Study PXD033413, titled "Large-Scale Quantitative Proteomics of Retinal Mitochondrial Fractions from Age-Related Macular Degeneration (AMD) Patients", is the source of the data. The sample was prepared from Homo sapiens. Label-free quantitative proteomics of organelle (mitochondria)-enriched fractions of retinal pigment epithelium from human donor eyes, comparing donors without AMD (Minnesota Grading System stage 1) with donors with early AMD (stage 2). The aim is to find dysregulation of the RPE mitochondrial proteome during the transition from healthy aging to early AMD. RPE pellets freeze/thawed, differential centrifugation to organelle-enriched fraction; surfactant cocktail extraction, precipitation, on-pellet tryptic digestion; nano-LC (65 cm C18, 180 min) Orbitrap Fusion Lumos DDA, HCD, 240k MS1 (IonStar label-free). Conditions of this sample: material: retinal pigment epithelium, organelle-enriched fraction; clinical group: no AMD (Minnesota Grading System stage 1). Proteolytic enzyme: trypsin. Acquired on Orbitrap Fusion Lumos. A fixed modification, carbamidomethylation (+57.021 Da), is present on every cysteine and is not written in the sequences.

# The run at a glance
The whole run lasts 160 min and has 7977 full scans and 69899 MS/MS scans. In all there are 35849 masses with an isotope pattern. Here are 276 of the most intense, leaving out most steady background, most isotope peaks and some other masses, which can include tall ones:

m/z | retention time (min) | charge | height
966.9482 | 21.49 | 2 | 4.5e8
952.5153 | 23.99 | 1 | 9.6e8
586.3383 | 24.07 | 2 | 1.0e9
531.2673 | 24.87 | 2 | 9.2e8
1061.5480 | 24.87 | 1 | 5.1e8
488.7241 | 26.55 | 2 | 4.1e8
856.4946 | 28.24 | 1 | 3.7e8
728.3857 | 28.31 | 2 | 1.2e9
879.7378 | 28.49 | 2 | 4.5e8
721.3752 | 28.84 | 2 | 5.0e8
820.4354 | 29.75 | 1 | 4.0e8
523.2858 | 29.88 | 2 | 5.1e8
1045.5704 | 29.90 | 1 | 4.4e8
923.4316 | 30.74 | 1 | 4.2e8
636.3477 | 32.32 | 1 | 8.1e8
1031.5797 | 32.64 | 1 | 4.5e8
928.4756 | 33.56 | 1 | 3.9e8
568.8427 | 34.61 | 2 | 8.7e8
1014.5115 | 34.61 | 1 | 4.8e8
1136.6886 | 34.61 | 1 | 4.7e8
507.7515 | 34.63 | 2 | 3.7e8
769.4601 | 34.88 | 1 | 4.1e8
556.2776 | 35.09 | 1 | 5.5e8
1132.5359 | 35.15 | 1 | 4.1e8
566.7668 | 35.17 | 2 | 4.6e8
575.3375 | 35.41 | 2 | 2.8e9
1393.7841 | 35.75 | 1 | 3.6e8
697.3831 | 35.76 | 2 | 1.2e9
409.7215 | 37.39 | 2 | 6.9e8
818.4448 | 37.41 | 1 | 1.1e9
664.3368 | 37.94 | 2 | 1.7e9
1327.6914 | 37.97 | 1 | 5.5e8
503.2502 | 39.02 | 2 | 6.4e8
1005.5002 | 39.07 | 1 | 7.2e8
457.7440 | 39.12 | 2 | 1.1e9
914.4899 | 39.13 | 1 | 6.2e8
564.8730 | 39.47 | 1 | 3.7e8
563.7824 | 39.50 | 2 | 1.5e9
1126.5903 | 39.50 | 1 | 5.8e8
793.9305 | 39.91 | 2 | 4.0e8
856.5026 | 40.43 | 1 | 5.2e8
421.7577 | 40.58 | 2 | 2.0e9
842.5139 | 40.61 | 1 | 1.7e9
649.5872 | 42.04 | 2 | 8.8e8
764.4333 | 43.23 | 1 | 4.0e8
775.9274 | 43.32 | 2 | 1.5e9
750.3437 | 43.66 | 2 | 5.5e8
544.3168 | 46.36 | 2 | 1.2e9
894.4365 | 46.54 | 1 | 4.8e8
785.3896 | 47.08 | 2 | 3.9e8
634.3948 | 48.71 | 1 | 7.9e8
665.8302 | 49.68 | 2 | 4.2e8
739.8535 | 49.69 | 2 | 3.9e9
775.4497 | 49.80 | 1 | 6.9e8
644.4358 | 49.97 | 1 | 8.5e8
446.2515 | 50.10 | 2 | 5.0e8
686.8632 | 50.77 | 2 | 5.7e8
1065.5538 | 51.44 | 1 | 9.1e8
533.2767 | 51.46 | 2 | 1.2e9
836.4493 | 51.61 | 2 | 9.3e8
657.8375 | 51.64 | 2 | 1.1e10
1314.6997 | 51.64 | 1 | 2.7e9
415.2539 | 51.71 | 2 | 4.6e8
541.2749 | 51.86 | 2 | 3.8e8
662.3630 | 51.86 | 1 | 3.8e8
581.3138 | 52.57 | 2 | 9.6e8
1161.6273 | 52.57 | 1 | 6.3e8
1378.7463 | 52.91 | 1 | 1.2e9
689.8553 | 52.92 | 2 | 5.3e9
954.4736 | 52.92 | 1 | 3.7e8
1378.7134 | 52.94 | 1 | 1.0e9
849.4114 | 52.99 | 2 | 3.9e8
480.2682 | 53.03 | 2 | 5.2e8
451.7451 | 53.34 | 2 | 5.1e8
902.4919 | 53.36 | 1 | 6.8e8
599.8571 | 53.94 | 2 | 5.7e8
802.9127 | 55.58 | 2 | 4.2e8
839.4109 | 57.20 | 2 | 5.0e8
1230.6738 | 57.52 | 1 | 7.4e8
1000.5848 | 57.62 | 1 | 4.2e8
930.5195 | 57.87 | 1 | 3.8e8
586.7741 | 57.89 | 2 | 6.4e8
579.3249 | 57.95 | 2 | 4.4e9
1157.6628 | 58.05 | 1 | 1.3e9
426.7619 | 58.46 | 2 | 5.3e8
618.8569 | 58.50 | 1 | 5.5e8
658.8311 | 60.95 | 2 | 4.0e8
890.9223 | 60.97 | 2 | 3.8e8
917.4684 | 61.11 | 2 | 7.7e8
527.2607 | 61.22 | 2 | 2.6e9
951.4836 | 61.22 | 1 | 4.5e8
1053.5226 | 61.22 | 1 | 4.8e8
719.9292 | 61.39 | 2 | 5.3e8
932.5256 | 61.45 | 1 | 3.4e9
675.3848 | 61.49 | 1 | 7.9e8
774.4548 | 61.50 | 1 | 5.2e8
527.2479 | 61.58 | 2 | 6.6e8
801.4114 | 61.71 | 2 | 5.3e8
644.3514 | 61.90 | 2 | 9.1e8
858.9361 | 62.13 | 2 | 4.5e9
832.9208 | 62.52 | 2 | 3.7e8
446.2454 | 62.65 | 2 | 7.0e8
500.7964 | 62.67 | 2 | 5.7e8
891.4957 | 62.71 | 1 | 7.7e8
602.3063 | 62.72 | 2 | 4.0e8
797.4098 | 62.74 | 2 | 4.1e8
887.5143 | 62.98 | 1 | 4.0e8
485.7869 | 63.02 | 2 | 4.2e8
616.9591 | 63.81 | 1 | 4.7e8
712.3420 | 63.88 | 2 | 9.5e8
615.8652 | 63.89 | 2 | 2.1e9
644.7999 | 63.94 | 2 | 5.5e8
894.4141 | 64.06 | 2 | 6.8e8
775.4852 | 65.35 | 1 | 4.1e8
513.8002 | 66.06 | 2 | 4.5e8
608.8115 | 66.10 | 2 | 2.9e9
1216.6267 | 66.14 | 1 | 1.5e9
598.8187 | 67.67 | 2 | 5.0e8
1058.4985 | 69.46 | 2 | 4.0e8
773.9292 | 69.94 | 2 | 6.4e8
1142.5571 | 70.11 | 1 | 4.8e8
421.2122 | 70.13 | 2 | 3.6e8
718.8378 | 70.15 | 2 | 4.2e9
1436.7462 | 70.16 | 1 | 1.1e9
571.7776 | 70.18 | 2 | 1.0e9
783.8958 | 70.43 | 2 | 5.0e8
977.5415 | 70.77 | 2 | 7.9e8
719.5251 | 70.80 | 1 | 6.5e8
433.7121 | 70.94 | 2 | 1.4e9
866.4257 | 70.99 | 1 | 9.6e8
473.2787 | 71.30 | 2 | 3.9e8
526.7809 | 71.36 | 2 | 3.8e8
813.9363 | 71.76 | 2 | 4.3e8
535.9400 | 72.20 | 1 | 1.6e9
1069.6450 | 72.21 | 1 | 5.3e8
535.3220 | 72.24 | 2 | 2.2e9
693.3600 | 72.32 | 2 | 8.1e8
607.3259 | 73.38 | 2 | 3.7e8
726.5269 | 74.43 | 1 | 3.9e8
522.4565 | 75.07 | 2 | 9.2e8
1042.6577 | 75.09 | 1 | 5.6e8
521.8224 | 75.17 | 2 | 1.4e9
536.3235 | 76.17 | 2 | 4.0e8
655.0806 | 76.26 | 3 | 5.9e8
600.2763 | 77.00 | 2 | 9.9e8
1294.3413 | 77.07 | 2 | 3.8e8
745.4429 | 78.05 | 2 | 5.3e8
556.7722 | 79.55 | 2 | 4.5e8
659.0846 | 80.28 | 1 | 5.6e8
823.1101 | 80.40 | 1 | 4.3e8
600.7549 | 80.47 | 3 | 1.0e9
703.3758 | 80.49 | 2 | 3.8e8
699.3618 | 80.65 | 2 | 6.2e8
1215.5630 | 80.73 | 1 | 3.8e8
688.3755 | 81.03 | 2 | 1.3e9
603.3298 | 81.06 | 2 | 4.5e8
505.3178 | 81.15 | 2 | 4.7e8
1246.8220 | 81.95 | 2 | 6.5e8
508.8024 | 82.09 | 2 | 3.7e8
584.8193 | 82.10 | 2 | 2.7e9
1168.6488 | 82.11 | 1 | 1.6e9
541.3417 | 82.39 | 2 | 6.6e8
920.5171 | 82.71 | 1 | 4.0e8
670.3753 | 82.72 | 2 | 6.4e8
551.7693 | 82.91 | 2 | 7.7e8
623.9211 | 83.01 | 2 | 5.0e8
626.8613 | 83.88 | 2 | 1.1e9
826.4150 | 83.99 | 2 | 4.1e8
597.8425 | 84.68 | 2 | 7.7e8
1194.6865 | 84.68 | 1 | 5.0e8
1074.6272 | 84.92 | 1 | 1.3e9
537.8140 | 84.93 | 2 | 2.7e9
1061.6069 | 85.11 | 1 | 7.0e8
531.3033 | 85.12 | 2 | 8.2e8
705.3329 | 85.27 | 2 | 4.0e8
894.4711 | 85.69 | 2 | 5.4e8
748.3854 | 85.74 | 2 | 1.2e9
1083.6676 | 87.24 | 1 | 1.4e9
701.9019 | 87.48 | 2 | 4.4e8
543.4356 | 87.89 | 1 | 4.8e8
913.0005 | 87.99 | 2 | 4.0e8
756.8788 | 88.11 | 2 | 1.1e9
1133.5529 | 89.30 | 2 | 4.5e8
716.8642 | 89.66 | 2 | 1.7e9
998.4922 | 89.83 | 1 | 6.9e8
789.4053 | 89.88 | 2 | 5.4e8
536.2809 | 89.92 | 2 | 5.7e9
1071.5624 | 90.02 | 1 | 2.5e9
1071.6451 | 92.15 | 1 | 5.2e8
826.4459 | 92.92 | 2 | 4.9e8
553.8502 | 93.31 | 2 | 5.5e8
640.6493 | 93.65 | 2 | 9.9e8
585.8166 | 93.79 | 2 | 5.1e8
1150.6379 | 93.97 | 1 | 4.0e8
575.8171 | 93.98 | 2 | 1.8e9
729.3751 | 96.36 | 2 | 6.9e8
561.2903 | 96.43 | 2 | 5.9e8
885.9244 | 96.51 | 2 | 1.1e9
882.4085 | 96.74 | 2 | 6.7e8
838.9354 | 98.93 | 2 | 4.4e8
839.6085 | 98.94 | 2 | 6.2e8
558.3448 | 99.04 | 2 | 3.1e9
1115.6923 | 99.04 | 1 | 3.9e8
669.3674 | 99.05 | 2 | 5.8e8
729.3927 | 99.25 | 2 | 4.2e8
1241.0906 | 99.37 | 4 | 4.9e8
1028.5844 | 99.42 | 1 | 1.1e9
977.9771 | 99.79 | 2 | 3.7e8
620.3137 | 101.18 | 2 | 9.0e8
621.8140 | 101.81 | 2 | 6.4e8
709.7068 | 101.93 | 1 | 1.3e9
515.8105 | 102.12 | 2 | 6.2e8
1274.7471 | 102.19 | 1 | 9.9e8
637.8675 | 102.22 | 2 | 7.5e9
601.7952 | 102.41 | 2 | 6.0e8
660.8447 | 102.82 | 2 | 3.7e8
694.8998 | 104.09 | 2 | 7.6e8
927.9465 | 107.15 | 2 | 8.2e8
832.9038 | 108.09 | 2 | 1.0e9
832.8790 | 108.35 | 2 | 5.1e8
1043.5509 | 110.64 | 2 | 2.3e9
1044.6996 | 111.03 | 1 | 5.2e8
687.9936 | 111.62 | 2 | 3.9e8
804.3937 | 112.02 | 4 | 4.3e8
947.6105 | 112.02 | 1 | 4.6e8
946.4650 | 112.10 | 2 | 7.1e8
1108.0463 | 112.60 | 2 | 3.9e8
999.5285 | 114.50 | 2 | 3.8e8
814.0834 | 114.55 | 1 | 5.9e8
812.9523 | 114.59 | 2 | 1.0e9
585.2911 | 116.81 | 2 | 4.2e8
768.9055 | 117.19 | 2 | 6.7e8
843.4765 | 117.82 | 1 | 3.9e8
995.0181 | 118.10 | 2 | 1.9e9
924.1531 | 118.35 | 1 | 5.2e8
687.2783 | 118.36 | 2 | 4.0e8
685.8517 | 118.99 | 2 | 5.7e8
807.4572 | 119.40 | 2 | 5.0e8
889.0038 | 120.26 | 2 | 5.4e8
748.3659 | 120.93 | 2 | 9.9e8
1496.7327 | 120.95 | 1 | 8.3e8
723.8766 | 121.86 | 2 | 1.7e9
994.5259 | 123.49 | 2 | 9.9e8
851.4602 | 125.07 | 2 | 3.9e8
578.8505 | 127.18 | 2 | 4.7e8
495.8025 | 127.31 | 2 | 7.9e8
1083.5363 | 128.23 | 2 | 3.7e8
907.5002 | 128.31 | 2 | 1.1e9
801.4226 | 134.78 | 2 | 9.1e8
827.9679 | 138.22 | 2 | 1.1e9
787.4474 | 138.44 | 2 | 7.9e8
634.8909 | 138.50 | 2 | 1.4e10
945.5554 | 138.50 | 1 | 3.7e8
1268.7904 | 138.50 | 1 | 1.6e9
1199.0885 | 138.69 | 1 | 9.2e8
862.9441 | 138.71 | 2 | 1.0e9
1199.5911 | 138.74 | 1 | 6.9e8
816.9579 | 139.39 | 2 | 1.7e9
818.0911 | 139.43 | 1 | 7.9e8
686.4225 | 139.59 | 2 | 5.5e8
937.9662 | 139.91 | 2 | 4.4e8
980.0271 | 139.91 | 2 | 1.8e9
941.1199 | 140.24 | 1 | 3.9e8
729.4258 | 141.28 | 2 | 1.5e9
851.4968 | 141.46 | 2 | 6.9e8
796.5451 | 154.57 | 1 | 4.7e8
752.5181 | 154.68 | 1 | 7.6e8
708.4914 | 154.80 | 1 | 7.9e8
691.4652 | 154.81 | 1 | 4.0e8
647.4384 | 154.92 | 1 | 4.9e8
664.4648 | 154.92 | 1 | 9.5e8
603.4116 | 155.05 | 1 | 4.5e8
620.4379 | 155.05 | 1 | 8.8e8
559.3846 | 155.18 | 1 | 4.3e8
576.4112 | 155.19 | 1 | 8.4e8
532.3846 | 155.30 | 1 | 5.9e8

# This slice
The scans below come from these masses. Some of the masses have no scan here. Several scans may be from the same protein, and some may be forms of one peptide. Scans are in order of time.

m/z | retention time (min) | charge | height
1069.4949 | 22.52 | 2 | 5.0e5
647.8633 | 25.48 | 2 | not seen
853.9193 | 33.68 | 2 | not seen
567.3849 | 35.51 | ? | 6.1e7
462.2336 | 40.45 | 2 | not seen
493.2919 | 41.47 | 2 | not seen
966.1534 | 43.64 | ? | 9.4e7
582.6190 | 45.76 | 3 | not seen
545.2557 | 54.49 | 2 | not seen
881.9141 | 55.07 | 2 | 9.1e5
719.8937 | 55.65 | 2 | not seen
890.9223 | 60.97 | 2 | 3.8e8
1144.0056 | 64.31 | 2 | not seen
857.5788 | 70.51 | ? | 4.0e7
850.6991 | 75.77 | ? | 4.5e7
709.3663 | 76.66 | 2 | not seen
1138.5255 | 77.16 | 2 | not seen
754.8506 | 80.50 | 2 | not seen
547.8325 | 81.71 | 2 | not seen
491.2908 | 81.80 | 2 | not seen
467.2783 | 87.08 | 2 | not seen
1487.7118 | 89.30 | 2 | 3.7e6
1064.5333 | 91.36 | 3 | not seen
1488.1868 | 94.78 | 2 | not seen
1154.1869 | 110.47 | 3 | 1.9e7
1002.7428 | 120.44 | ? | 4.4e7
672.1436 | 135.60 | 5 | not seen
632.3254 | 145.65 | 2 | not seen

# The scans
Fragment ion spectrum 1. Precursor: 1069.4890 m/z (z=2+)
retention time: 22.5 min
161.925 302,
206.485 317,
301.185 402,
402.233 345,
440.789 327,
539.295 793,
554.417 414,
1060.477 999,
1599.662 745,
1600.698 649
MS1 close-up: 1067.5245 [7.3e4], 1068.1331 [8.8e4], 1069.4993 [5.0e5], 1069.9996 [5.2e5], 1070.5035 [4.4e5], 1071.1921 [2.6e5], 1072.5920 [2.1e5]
Marked peaks:
301.185 → y3
402.233 → y4
539.295 → y5
1599.662 → b16
1060.477 → parent-H2O²⁺
Sequences that fit:
* AEGTVNEGRPESDAADHTGPK (0.60)
Protein: Mitochondrial assembly of ribosomal large subunit protein 1 (MALSU1, Q96EH3), if the peptide is right

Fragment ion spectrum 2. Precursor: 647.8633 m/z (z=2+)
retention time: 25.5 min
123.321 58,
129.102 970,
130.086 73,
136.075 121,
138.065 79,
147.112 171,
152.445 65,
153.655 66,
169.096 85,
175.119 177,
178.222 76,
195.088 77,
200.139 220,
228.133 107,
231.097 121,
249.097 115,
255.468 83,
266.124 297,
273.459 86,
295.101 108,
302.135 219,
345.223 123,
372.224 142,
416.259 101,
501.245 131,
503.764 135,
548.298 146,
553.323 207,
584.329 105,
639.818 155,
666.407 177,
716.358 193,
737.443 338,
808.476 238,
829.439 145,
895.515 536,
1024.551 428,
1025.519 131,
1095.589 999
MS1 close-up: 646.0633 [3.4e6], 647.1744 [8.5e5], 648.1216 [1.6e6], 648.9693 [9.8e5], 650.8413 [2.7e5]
Marked peaks:
175.119 → y1
345.223 → y3
416.259 → y4
553.323 → y5
666.407 → y6
737.443 → y7
808.476 → y8
895.515 → y9
1024.551 → y10
1095.589 → y11
548.298 → y11²⁺
200.139 → b2
266.124 → internal HAG
Sequences that fit:
* AKAESAALHAGLR (0.99)
Protein: Transforming acidic coiled-coil-containing protein 1 (TACC1, O75410)

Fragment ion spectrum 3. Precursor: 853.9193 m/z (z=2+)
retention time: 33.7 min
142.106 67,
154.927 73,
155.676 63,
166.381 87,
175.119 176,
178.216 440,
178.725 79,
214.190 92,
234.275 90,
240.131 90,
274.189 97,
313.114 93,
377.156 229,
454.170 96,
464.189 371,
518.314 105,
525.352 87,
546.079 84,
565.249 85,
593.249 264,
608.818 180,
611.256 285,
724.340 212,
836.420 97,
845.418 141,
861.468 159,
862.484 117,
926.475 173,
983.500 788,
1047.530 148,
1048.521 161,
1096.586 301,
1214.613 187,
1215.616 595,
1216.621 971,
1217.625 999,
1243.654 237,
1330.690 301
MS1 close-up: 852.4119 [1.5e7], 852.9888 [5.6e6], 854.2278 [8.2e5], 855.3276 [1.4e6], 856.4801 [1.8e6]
Marked peaks:
175.119 → y1
274.189 → y2
926.475 → y8
983.500 → y9
1096.586 → y10
1243.654 → y11
1330.690 → y12
377.156 → b3
464.189 → b4
611.256 → b5
724.340 → b6
593.249 → b5-H2O
Sequences that fit:
* (pyro)-QQHSFIGSTNNHVVR (0.99)
Protein: Plakophilin-4 (PKP4, Q99569)

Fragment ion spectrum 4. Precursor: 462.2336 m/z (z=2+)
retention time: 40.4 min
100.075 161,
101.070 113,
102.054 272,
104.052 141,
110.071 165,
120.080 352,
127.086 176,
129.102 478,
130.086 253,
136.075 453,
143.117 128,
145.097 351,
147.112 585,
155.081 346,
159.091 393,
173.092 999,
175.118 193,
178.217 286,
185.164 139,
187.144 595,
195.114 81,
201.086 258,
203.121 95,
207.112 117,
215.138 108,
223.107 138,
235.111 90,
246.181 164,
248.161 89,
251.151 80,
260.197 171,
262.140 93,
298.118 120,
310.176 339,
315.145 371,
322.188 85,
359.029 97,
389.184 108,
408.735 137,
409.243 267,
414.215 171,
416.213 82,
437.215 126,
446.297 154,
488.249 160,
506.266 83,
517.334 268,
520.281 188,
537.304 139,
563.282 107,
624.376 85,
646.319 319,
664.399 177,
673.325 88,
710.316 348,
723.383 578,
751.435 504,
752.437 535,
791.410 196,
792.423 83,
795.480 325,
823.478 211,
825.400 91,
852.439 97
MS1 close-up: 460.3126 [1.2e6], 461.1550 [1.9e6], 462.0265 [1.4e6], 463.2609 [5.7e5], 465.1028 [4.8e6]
Marked peaks:
147.112 → y1
310.176 → y2
409.243 → y3
537.304 → y4
723.383 → y5
201.086 → b2
129.102 → y1-H2O
130.086 → y1-NH3
520.281 → y4-NH3
173.092 → a2
414.215 → internal WQV
101.070 → imm. Q
102.054 → imm. E
136.075 → imm. Y
159.091 → imm. W
Sequences that fit:
* AEWQVYK (0.99)
Protein: Transcription factor A, mitochondrial (TFAM, Q00059)

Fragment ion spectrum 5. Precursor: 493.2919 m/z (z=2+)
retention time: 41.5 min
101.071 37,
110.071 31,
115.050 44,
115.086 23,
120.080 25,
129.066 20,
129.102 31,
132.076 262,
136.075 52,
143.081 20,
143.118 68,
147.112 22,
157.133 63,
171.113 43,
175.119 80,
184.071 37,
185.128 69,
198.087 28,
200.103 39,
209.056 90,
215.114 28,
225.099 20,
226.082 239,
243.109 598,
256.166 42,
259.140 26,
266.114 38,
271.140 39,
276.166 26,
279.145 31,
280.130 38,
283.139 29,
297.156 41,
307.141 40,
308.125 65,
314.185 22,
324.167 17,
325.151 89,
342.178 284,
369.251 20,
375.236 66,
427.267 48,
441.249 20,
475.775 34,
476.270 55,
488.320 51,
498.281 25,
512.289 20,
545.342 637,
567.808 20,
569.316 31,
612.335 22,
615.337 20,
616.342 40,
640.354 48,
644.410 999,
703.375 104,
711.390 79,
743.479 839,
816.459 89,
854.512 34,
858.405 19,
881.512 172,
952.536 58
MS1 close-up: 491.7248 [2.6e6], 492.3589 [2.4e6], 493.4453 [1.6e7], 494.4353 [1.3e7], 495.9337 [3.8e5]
Marked peaks:
175.119 → y1
276.166 → y2
375.236 → y3
488.320 → y4
545.342 → y5
644.410 → y6
743.479 → y7
243.109 → b2
342.178 → b3
441.249 → b4
259.140 → y2-NH3
854.512 → y8-NH3
427.267 → y8-H2O²⁺
225.099 → b2-H2O
226.082 → b2-NH3
324.167 → b3-H2O
325.151 → b3-NH3
215.114 → a2
314.185 → a3
143.118 → internal GL-CO
171.113 → internal GL
256.166 → internal VVG
369.251 → internal VVGL
101.071 → imm. Q
Sequences that fit:
* NQVVGLVTR (0.99)
Protein: H(+)/Cl(-) exchange transporter 7 (CLCN7, P51798)

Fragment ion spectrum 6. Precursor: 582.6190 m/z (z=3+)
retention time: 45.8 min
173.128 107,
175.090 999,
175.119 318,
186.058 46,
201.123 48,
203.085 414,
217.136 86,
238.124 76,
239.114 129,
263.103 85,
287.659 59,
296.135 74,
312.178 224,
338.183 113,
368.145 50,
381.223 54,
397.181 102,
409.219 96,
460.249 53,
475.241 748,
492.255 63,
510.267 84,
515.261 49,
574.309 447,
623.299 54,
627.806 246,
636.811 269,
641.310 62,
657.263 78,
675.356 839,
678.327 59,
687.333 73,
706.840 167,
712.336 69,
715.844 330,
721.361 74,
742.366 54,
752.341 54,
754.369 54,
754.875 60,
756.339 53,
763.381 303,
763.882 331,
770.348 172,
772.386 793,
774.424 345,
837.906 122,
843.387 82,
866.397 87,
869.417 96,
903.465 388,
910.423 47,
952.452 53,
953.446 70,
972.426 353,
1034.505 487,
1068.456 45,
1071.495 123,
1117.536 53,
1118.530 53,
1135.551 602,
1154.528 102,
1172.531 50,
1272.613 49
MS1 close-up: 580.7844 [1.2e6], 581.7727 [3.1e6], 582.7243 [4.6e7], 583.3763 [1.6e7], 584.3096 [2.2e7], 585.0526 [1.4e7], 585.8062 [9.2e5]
Marked peaks:
175.119 → y1
312.178 → y2
475.241 → y3
238.124 → y3²⁺
574.309 → y4
287.659 → y4²⁺
675.356 → y5
338.183 → y5²⁺
774.424 → y6
903.465 → y7
1034.505 → y8
1135.551 → y9
1272.613 → y10
636.811 → y10²⁺
687.333 → y11²⁺
715.844 → y12²⁺
772.386 → y13²⁺
515.261 → y13³⁺
837.906 → y14²⁺
203.085 → b2
843.387 → b8
972.426 → b9
1071.495 → b10
1172.531 → b11
1117.536 → y9-H2O
1118.530 → y9-NH3
627.806 → y10-H2O²⁺
678.327 → y11-H2O²⁺
706.840 → y12-H2O²⁺
763.381 → y13-H2O²⁺
1154.528 → b11-H2O
175.090 → a2
173.128 → internal VT-CO
201.123 → internal VT
239.114 → internal TH
296.135 → internal GTH
397.181 → internal GTHT
409.219 → internal LGTH
763.882 → y13-H2O²⁺ 13C
Sequences that fit:
* AMLGTHTMEVTVYHR (0.99)
Protein: Melanocyte protein PMEL (PMEL, P40967)

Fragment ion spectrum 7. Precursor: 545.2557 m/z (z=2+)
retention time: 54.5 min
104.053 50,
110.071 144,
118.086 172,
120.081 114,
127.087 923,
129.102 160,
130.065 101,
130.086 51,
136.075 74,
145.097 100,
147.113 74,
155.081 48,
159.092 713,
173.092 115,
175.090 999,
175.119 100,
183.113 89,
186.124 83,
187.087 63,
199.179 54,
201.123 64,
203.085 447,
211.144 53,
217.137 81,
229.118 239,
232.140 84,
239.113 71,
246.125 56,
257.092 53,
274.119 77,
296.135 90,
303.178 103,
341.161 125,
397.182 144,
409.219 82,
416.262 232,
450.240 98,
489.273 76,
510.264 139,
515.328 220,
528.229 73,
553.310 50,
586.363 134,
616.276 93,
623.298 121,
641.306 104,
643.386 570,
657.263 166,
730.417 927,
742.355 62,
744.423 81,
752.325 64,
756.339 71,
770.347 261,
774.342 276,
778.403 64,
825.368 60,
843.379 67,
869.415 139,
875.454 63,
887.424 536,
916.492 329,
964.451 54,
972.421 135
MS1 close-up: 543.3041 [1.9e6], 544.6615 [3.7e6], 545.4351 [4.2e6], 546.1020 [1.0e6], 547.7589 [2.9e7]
Against scan 6, the neutral mass is about 656.34 Da lighter. Recurring here: scan 6's b2, b8 and b9. Moved by the same mass: scan 6's y6 to 118.086 (y1 here), y10 to 616.276 (y5 here).
Marked peaks:
118.086 → y1
616.276 → y5
774.342 → y7
887.424 → y8
203.085 → b2
843.379 → b8
972.421 → b9
229.118 → y2-H2O
756.339 → y7-H2O
869.415 → y8-H2O
825.368 → b8-H2O
175.090 → a2
296.135 → internal GTH
397.182 → internal GTHT
409.219 → internal LGTH
104.053 → imm. M
110.071 → imm. H
Sequences that fit:
* AMLGTHTMEV (0.99)
Protein: Melanocyte protein PMEL (PMEL, P40967)

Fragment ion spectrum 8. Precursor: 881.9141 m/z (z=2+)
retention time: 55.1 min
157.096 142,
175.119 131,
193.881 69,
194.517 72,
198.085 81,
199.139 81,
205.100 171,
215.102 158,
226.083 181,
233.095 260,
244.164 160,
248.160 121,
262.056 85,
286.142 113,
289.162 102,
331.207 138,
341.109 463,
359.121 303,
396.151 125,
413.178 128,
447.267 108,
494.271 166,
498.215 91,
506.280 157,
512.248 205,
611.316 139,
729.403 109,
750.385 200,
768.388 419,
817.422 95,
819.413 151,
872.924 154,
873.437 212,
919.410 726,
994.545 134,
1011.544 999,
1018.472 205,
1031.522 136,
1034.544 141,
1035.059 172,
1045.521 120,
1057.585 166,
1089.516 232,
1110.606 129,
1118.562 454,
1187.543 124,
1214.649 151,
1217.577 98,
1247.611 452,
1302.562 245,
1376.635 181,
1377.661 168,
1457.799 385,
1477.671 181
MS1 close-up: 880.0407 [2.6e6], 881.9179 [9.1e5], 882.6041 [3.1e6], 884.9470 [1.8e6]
Marked peaks:
175.119 → y1
331.207 → y3
494.271 → y4
750.385 → y6
1031.522 → y9
1118.562 → y10
1247.611 → y11
1376.635 → y12
1477.671 → y13
215.102 → b2
286.142 → b3
498.215 → b5-H2O
872.924 → parent-H2O²⁺
Sequences that fit:
* VDATEESD(-h2o)LAQQYGVR (0.85)
Protein: Protein disulfide-isomerase (P4HB, P07237)

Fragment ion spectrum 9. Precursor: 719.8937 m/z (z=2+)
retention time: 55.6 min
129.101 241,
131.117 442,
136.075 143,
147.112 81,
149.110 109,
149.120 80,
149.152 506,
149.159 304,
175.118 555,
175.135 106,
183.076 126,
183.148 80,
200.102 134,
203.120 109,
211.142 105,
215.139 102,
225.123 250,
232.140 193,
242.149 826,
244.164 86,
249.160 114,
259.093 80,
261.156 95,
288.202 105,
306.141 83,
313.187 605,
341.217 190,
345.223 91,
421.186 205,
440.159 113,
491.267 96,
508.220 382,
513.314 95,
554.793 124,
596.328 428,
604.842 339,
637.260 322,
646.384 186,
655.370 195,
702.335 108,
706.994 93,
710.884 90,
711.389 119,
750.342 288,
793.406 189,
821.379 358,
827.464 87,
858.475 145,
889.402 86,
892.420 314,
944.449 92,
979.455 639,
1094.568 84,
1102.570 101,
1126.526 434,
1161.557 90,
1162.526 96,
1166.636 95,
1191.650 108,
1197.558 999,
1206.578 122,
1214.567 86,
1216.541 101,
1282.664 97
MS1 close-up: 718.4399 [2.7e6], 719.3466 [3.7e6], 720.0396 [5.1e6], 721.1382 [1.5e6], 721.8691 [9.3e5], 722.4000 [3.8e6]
Marked peaks:
175.118 → y1
288.202 → y2
345.223 → y3
646.384 → y6
858.475 → y8
604.842 → y11²⁺
793.406 → b7
1094.568 → b10
1191.650 → y11-NH3
596.328 → y11-NH3²⁺
203.120 → a2
710.884 → parent-H2O²⁺
711.389 → parent-NH3²⁺
Sequences that fit:
* MVPPRPDSLTGLR (0.99)
Protein: Plakophilin-4 (PKP4, Q99569)

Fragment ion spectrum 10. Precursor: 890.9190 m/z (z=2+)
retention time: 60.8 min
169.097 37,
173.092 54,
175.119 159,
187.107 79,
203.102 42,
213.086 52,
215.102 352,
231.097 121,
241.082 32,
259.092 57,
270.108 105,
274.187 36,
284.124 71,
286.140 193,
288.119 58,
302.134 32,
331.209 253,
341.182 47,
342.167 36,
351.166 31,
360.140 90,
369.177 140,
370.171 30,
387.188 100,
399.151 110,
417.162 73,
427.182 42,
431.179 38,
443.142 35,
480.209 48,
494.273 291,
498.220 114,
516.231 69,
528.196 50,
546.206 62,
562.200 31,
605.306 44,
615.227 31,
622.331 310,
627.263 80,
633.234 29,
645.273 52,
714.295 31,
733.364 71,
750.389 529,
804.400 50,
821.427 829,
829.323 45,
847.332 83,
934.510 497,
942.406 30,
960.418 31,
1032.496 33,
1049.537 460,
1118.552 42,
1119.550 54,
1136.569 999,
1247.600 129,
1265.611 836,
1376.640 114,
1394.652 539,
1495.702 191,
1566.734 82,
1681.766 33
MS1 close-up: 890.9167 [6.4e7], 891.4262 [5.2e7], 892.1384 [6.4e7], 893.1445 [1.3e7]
Against scan 8, the neutral mass is about 18.01 Da heavier. The peaks in common include that scan's b2, b3, y1, y3, y4 and y6. Shifted by that mass: scan 8's y9 to 1049.537, y10 to 1136.569, y11 to 1265.611, y12 to 1394.652, y13 to 1495.702.
Marked peaks:
175.119 → y1
274.187 → y2
331.209 → y3
494.273 → y4
622.331 → y5
750.389 → y6
821.427 → y7
934.510 → y8
1049.537 → y9
1136.569 → y10
1265.611 → y11
1394.652 → y12
1495.702 → y13
1566.734 → y14
1681.766 → y15
215.102 → b2
286.140 → b3
387.188 → b4
516.231 → b5
645.273 → b6
847.332 → b8
960.418 → b9
605.306 → y5-NH3
733.364 → y6-NH3
804.400 → y7-NH3
1118.552 → y10-H2O
1119.550 → y10-NH3
1247.600 → y11-H2O
1376.640 → y12-H2O
369.177 → b4-H2O
498.220 → b5-H2O
627.263 → b6-H2O
714.295 → b7-H2O
829.323 → b8-H2O
942.406 → b9-H2O
187.107 → a2
173.092 → internal AT
203.102 → internal TE-CO
213.086 → internal TE-H2O
231.097 → internal TE
241.082 → internal EE-H2O
259.092 → internal EE
270.108 → internal DAT-H2O
284.124 → internal ATE-H2O
288.119 → internal DAT
302.134 → internal ATE
360.140 → internal TEE
417.162 → internal DATE
431.179 → internal ATEE
Sequences that fit:
* VDATEESDLAQQYGVR (0.99)
Protein: Protein disulfide-isomerase (P4HB, P07237)

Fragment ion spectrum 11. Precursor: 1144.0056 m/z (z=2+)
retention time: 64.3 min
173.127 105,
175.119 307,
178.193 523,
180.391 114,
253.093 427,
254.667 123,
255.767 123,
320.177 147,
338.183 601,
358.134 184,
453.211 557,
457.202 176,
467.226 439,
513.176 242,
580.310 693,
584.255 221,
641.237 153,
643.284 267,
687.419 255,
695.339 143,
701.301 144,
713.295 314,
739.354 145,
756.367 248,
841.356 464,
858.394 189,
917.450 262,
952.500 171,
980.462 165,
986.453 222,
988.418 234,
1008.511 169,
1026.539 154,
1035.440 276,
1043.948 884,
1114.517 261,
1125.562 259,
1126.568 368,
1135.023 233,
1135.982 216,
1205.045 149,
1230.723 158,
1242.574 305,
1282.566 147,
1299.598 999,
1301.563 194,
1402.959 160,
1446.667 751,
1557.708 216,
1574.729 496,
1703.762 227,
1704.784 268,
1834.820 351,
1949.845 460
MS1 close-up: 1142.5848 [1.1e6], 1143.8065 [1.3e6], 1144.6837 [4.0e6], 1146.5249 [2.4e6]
Marked peaks:
175.119 → y1
467.226 → y3
580.310 → y4
695.339 → y5
858.394 → y6
986.453 → y7
1114.517 → y8
1242.574 → y9
1299.598 → y10
1446.667 → y11
1574.729 → y12
1703.762 → y13
1834.820 → y14
1949.845 → y15
1043.948 → y16²⁺
338.183 → b3
453.211 → b4
584.255 → b5
713.295 → b6
841.356 → b7
988.418 → b8
1301.563 → b11
1282.566 → y10-NH3
1557.708 → y12-NH3
1035.440 → y16-NH3²⁺
320.177 → b3-H2O
173.127 → a2
1135.023 → parent-H2O²⁺
253.093 → internal HD
513.176 → internal HDME
Sequences that fit:
* TVHDMEQFGQQQYDIYER (0.99)
Protein: Plakophilin-4 (PKP4, Q99569)

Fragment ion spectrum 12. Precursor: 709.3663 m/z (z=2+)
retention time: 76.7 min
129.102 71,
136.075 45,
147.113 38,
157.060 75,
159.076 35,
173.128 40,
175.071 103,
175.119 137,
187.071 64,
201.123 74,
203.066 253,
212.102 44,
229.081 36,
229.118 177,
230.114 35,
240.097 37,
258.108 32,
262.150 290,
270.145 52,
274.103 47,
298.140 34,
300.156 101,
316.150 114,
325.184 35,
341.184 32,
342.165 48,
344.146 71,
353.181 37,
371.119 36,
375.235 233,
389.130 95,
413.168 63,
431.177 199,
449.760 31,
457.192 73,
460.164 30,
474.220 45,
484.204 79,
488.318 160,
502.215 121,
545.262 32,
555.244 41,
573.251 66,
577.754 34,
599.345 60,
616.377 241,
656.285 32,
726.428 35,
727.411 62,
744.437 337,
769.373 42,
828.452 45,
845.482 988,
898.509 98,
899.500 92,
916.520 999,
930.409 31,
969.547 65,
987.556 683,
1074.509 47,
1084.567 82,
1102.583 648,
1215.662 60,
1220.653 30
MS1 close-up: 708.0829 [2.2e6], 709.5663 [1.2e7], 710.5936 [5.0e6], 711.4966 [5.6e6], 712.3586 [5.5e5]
Marked peaks: nothing assigned
Sequences that fit: unidentified

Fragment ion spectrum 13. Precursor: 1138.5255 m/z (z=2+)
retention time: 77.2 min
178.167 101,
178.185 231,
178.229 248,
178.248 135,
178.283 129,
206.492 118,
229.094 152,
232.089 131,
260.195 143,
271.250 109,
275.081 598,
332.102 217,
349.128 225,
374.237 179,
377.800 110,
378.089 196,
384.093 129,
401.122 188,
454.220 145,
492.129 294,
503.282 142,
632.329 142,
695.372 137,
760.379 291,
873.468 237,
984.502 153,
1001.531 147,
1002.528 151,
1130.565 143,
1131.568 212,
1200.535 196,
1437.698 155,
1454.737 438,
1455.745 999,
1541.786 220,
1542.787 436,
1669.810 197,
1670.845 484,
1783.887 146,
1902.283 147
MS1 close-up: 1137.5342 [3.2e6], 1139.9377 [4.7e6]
Marked peaks: nothing assigned
Sequences that fit: no peptide assigned

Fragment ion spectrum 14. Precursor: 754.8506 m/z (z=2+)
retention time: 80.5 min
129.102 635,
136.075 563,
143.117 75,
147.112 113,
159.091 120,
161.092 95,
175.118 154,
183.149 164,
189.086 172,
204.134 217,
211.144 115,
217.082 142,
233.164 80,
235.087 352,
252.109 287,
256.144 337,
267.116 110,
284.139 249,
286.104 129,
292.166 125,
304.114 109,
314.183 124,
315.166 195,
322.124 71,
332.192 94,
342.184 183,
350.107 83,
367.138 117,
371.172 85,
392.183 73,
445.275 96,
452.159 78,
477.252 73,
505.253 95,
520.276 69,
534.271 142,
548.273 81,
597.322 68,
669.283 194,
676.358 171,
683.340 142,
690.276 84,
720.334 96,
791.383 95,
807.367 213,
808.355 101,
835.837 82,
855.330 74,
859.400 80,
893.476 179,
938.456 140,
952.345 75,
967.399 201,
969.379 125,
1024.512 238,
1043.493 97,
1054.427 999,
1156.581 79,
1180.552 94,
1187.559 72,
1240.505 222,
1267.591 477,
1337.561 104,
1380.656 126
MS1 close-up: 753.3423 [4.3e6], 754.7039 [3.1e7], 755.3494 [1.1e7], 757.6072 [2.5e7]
Marked peaks:
322.124 → y3
292.166 → b2
520.276 → b4
683.340 → b5
893.476 → b7
1024.512 → b8
217.082 → y2-H2O
304.114 → y3-H2O
808.355 → y7-H2O
136.075 → imm. Y
Sequences that fit:
* YKVEYPIMYSTD (0.95)
Protein: Glutathione S-transferase 3, mitochondrial (MGST3, O14880)

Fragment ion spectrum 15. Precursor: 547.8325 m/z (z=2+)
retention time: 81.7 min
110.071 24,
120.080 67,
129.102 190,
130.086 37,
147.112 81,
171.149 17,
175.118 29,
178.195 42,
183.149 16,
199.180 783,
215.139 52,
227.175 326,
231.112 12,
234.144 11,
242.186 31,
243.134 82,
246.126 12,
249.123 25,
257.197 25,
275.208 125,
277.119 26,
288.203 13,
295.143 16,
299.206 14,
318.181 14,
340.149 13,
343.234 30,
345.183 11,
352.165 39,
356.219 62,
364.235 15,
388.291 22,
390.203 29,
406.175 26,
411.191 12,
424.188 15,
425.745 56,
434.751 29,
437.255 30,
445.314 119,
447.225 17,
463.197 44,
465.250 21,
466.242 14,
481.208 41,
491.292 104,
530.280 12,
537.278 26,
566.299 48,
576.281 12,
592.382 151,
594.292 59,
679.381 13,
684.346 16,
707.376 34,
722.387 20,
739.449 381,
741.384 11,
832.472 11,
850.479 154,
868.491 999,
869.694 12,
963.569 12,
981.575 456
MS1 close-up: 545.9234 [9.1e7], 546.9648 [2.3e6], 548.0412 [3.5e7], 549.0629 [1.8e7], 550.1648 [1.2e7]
Marked peaks:
147.112 → y1
275.208 → y2
388.291 → y3
445.314 → y4
592.382 → y5
739.449 → y6
868.491 → y7
434.751 → y7²⁺
981.575 → y8
491.292 → y8²⁺
227.175 → b2
356.219 → b3
707.376 → b6
129.102 → y1-H2O
130.086 → y1-NH3
257.197 → y2-H2O
850.479 → y7-H2O
425.745 → y7-H2O²⁺
963.569 → y8-H2O
199.180 → a2
679.381 → a6
215.139 → internal LE-CO
242.186 → internal LK
243.134 → internal LE
249.123 → internal EF-CO
277.119 → internal EF
295.143 → internal FF
299.206 → internal GLK
318.181 → internal FGL
352.165 → internal FFG
390.203 → internal LEF
406.175 → internal EFF-H2O
424.188 → internal EFF
465.250 → internal FFGL
481.208 → internal EFFG
120.080 → imm. F
Sequences that fit:
* ILEFFGLKK (0.99)
Protein: Protein disulfide-isomerase (P4HB, P07237)

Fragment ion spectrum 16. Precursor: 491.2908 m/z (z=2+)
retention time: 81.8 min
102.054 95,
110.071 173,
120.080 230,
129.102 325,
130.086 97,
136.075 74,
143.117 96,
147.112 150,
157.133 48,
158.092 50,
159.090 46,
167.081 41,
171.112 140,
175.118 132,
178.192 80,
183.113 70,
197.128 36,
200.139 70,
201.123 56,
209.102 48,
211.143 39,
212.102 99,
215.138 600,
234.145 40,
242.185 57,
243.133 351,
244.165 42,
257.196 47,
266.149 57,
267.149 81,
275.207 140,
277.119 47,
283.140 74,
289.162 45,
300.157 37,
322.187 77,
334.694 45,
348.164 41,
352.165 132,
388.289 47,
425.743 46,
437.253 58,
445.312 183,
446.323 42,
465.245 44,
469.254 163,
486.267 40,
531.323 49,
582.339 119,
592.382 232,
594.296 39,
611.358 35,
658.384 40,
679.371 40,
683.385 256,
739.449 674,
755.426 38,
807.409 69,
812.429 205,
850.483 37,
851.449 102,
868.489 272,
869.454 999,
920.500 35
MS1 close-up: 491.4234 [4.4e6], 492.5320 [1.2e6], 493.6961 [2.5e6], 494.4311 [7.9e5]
Relative to scan 15, this peptide measures about 113.08 Da lighter. Shared peaks include scan 15's y1, y2, y3, y4, y5, y6 and y7. Moved by the same mass: scan 15's b3 to 243.133 (b2 here), b6 to 594.296 (b5 here).
Marked peaks:
147.112 → y1
275.207 → y2
388.289 → y3
445.312 → y4
592.382 → y5
739.449 → y6
868.489 → y7
243.133 → b2
594.296 → b5
129.102 → y1-H2O
130.086 → y1-NH3
257.196 → y2-H2O
850.483 → y7-H2O
425.743 → y7-H2O²⁺
215.138 → a2
143.117 → internal GL-CO
171.112 → internal GL
242.185 → internal LK
277.119 → internal EF
352.165 → internal FFG
465.245 → internal FFGL
102.054 → imm. E
120.080 → imm. F
Sequences that fit:
* LEFFGLKK (0.99)
Protein: Protein disulfide-isomerase (P4HB, P07237)

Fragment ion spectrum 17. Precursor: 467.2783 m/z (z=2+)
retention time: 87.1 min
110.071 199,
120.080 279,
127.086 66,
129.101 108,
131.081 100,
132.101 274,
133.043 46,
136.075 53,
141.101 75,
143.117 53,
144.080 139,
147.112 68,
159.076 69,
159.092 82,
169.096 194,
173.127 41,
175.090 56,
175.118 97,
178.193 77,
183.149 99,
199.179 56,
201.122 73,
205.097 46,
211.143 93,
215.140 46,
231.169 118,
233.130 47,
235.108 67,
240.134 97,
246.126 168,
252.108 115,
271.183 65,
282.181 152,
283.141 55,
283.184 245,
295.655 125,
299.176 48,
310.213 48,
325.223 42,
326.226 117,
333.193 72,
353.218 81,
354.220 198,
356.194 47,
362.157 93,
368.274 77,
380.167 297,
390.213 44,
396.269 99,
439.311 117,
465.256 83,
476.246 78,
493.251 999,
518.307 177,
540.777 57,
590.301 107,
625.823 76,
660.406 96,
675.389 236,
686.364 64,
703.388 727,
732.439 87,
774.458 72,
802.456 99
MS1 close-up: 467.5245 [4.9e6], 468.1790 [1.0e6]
Marked peaks:
132.101 → y1
231.169 → y2
252.108 → b2
380.167 → b3
493.251 → b4
590.301 → b5
295.655 → b5²⁺
703.388 → b6
802.456 → b7
362.157 → b3-H2O
686.364 → b6-NH3
465.256 → a4
675.389 → a6
774.458 → a7
310.213 → internal PLV
356.194 → internal NQL
110.071 → imm. H
Sequences that fit:
* HNQLPLVI (0.98)
Protein: Protein disulfide-isomerase (P4HB, P07237)

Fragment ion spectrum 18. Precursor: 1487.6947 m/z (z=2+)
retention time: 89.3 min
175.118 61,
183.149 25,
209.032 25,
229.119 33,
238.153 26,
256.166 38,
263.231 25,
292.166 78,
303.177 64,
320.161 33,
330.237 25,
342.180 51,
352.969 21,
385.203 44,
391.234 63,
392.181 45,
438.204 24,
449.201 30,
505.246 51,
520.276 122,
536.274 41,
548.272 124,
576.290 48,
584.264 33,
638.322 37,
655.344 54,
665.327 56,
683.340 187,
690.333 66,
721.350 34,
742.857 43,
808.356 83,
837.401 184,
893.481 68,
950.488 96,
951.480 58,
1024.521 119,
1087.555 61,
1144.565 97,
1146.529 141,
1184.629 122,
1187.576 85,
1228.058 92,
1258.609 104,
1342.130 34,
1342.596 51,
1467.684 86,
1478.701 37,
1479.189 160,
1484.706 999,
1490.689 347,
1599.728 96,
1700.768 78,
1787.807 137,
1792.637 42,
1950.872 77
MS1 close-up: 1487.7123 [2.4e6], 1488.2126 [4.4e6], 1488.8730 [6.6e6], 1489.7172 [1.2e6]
Against scan 14, this peptide measures about 1465.69 Da heavier. Shared peaks include that scan's b2, b4, b5, b7 and b8. Moved by the same mass: scan 14's y3 to 1787.807 (y15 here).
Marked peaks:
175.118 → y1
303.177 → y2
576.290 → y4
690.333 → y5
837.401 → y6
950.488 → y7
1087.555 → y8
1144.565 → y9
1258.609 → y10
1484.706 → y12
742.857 → y12²⁺
1599.728 → y13
1700.768 → y14
1787.807 → y15
1950.872 → y16
1146.529 → y19²⁺
1228.058 → y20²⁺
1342.130 → y22²⁺
292.166 → b2
391.234 → b3
520.276 → b4
683.340 → b5
893.481 → b7
1024.521 → b8
1187.576 → b9
1490.689 → b12
1467.684 → y12-NH3
665.327 → b5-H2O
655.344 → a5
1478.701 → parent-H2O²⁺
1479.189 → parent-NH3²⁺
229.119 → internal VE
392.181 → internal VEY
505.246 → internal YPIM
Sequences that fit:
* YKVEYPIMYSTDPENGHIFNCIQR (0.99)
Protein: Glutathione S-transferase 3, mitochondrial (MGST3, O14880)

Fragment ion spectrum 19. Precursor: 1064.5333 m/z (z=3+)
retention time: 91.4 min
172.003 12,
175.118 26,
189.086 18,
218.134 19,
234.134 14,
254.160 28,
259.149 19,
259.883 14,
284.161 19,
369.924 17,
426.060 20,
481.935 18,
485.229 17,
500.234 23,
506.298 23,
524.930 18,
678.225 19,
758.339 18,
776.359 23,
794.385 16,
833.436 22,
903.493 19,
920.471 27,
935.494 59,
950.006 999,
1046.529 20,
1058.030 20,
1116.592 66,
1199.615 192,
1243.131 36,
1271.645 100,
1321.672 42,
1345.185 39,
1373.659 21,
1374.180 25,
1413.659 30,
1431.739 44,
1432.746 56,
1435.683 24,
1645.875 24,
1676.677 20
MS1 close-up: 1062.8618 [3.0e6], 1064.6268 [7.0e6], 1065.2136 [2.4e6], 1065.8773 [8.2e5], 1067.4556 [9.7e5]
Marked peaks:
175.118 → y1
903.493 → y9
1321.672 → y13
1645.875 → y16
950.006 → y18²⁺
1058.030 → y20²⁺
1199.615 → y23²⁺
1243.131 → y24²⁺
1271.645 → y25²⁺
1345.185 → y26²⁺
189.086 → b2
284.161 → b3-H2O
485.229 → b6-H2O
776.359 → b9-H2O
254.160 → internal PR
500.234 → internal PSVTD
Sequences that fit:
* TSLGSGFGSPSVTDPRPLNPSAYSSTTLPAAR (0.90)
Protein: Plakophilin-4 (PKP4, Q99569)

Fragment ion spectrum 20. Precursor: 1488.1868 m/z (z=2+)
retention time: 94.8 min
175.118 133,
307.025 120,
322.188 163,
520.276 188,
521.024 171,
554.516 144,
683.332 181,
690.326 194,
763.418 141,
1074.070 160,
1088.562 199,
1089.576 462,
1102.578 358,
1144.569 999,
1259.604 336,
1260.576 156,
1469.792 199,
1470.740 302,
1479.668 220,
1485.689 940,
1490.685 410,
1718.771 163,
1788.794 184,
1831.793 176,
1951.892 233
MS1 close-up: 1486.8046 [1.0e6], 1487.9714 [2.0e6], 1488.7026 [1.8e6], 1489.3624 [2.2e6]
Against scan 18, the neutral mass is about 0.98 Da heavier. Recurring here: that scan's b4, b5, b12, y1, y5 and y9. Moved by the same mass: that scan's y10 to 1259.604, y12 to 1485.689, y15 to 1788.794, y16 to 1951.892.
Marked peaks:
175.118 → y1
690.326 → y5
1144.569 → y9
1259.604 → y10
1485.689 → y12
1788.794 → y15
1951.892 → y16
520.276 → b4
683.332 → b5
1490.685 → b12
1831.793 → b15
1479.668 → parent-NH3²⁺
Sequences that fit:
* YKVEYPIMYSTDPEN(deam)GHIFNCIQR (0.90)
Protein: Glutathione S-transferase 3, mitochondrial (MGST3, O14880)

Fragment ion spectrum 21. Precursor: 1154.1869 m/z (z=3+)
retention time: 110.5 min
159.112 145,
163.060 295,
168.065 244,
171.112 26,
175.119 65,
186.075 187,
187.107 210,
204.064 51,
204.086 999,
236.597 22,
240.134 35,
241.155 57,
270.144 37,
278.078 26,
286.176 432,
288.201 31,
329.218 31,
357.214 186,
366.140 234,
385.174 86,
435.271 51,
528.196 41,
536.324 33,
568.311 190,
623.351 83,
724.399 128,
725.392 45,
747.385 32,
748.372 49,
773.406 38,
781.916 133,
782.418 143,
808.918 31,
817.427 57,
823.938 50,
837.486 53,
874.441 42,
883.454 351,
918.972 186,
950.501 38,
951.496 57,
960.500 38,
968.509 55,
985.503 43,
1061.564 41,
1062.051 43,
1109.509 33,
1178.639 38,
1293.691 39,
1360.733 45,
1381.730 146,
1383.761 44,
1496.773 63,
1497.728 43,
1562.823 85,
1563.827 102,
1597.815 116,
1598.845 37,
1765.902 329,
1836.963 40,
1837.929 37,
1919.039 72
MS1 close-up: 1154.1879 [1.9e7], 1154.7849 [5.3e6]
Marked peaks:
175.119 → y1
288.201 → y2
435.271 → y3
536.324 → y4
623.351 → y5
724.399 → y6
837.486 → y7
1178.639 → y11
1293.691 → y12
1562.823 → y15
781.916 → y15²⁺
817.427 → y16²⁺
187.107 → b2
286.176 → b3
357.214 → b4
968.509 → b11
773.406 → y15-NH3²⁺
808.918 → y16-NH3²⁺
950.501 → b11-H2O
159.112 → a2
329.218 → a4
168.065 → ox HexNAc-2H2O
186.075 → ox HexNAc-H2O
204.086 → ox HexNAc
366.140 → ox HexHexNAc
528.196 → ox Hex2HexNAc
1061.564 → Y1²⁺
1919.039 → Y0
171.112 → internal VA
240.134 → internal APA
270.144 → internal PAT
385.174 → internal PATD
782.418 → y15²⁺ 13C
951.496 → b11-H2O 13C
1563.827 → y15 13C
Sequences that fit:
* SVVAPATDGGLN(HexNAc2Hex7)LTSTFLR via the M+1 peak (0.90)
Protein: Prostaglandin-H2 D-isomerase (PTGDS, P41222)

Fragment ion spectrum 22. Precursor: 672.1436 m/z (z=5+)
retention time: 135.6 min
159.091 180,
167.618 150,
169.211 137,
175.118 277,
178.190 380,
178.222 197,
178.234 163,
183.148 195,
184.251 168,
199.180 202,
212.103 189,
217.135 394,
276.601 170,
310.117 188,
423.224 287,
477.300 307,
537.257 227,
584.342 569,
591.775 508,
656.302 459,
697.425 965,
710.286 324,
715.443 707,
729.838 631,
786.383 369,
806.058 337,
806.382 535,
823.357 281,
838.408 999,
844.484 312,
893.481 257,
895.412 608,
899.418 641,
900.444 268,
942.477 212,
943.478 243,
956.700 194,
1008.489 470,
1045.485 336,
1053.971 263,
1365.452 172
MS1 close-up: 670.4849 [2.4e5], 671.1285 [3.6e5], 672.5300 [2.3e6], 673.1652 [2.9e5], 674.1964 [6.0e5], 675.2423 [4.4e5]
Marked peaks:
175.118 → y1
591.775 → y9²⁺
656.302 → y10²⁺
729.838 → y11²⁺
786.383 → y12²⁺
899.418 → y14²⁺
1053.971 → y17²⁺
806.058 → y20³⁺
838.408 → y21³⁺
584.342 → b6
697.425 → b7
844.484 → b8
893.481 → b17²⁺
310.117 → internal HGD
Sequences that fit:
* KGDLVAIFPPVLHGDPEIFEAPEEFRYDR (0.90)
Protein: Cytochrome P450 7B1 (CYP7B1, O75881)

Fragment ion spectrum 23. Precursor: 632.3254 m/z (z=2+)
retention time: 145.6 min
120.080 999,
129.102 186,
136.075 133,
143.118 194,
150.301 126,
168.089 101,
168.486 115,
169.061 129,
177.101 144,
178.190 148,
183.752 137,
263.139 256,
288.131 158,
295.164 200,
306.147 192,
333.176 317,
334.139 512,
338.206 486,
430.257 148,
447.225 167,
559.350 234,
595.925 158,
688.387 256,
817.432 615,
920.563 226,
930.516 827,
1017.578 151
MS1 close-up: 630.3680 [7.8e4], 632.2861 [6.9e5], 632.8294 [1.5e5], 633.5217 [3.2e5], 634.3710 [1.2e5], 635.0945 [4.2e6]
Marked peaks:
333.176 → y3
559.350 → y5
688.387 → y6
817.432 → y7
930.516 → y8
334.139 → b3
447.225 → b4
129.102 → y1-H2O
169.061 → b2-H2O
306.147 → a3
120.080 → imm. F
Sequences that fit:
* (ac)-SGFLEELLGEK (0.99)
Protein: Nucleoredoxin (NXN, Q6DKJ4)

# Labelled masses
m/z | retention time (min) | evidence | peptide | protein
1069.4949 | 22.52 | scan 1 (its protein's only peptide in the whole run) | AEGTVNEGRPESDAADHTGPK (uncertain) | MALSU1, if the peptide is right (rests on one peptide)
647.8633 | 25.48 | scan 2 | AKAESAALHAGLR | TACC1
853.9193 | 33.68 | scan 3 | (pyro)-QQHSFIGSTNNHVVR | PKP4
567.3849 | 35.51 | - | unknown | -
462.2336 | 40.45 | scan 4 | AEWQVYK | TFAM
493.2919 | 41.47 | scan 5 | NQVVGLVTR | CLCN7
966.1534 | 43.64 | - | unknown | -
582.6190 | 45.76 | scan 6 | AMLGTHTMEVTVYHR | PMEL
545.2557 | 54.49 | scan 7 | AMLGTHTMEV | PMEL
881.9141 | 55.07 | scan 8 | VDATEESD(-h2o)LAQQYGVR | P4HB
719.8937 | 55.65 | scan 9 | MVPPRPDSLTGLR | PKP4
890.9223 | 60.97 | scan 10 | VDATEESDLAQQYGVR | P4HB
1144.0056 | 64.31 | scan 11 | TVHDMEQFGQQQYDIYER | PKP4
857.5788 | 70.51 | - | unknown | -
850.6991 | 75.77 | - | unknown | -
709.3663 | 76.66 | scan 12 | unknown | -
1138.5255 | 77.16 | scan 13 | unknown | -
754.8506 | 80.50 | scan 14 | YKVEYPIMYSTD | MGST3
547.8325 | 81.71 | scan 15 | ILEFFGLKK | P4HB
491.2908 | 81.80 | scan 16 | LEFFGLKK | P4HB
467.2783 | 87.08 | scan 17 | HNQLPLVI | P4HB
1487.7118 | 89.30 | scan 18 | YKVEYPIMYSTDPENGHIFNCIQR | MGST3
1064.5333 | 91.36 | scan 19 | TSLGSGFGSPSVTDPRPLNPSAYSSTTLPAAR | PKP4
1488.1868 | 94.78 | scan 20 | YKVEYPIMYSTDPEN(deam)GHIFNCIQR | MGST3
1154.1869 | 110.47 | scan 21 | SVVAPATDGGLN(HexNAc2Hex7)LTSTFLR via the M+1 peak | PTGDS
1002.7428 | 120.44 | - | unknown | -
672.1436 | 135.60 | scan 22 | KGDLVAIFPPVLHGDPEIFEAPEEFRYDR | CYP7B1
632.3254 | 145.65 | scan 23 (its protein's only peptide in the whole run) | (ac)-SGFLEELLGEK | NXN (rests on one peptide)

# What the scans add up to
- Scans 3, 9, 11 and 19: 4 peptides of Plakophilin-4 (PKP4, Q99569). These scans cover residues 176-190, 239-270 and 357-387 of its 1192 residues.
- Scans 6 and 7: 2 peptides of Melanocyte protein PMEL (PMEL, P40967). These scans cover residues 177-191 of its 661 residues.
- Scans 8, 10, 15, 16 and 17: 4 peptides of Protein disulfide-isomerase (P4HB, P07237). These scans cover residues 82-97, 231-238 and 301-309 of its 508 residues.
- Scans 14, 18 and 20: 2 peptides of Glutathione S-transferase 3, mitochondrial (MGST3, O14880). These scans cover residues 36-59 of its 152 residues.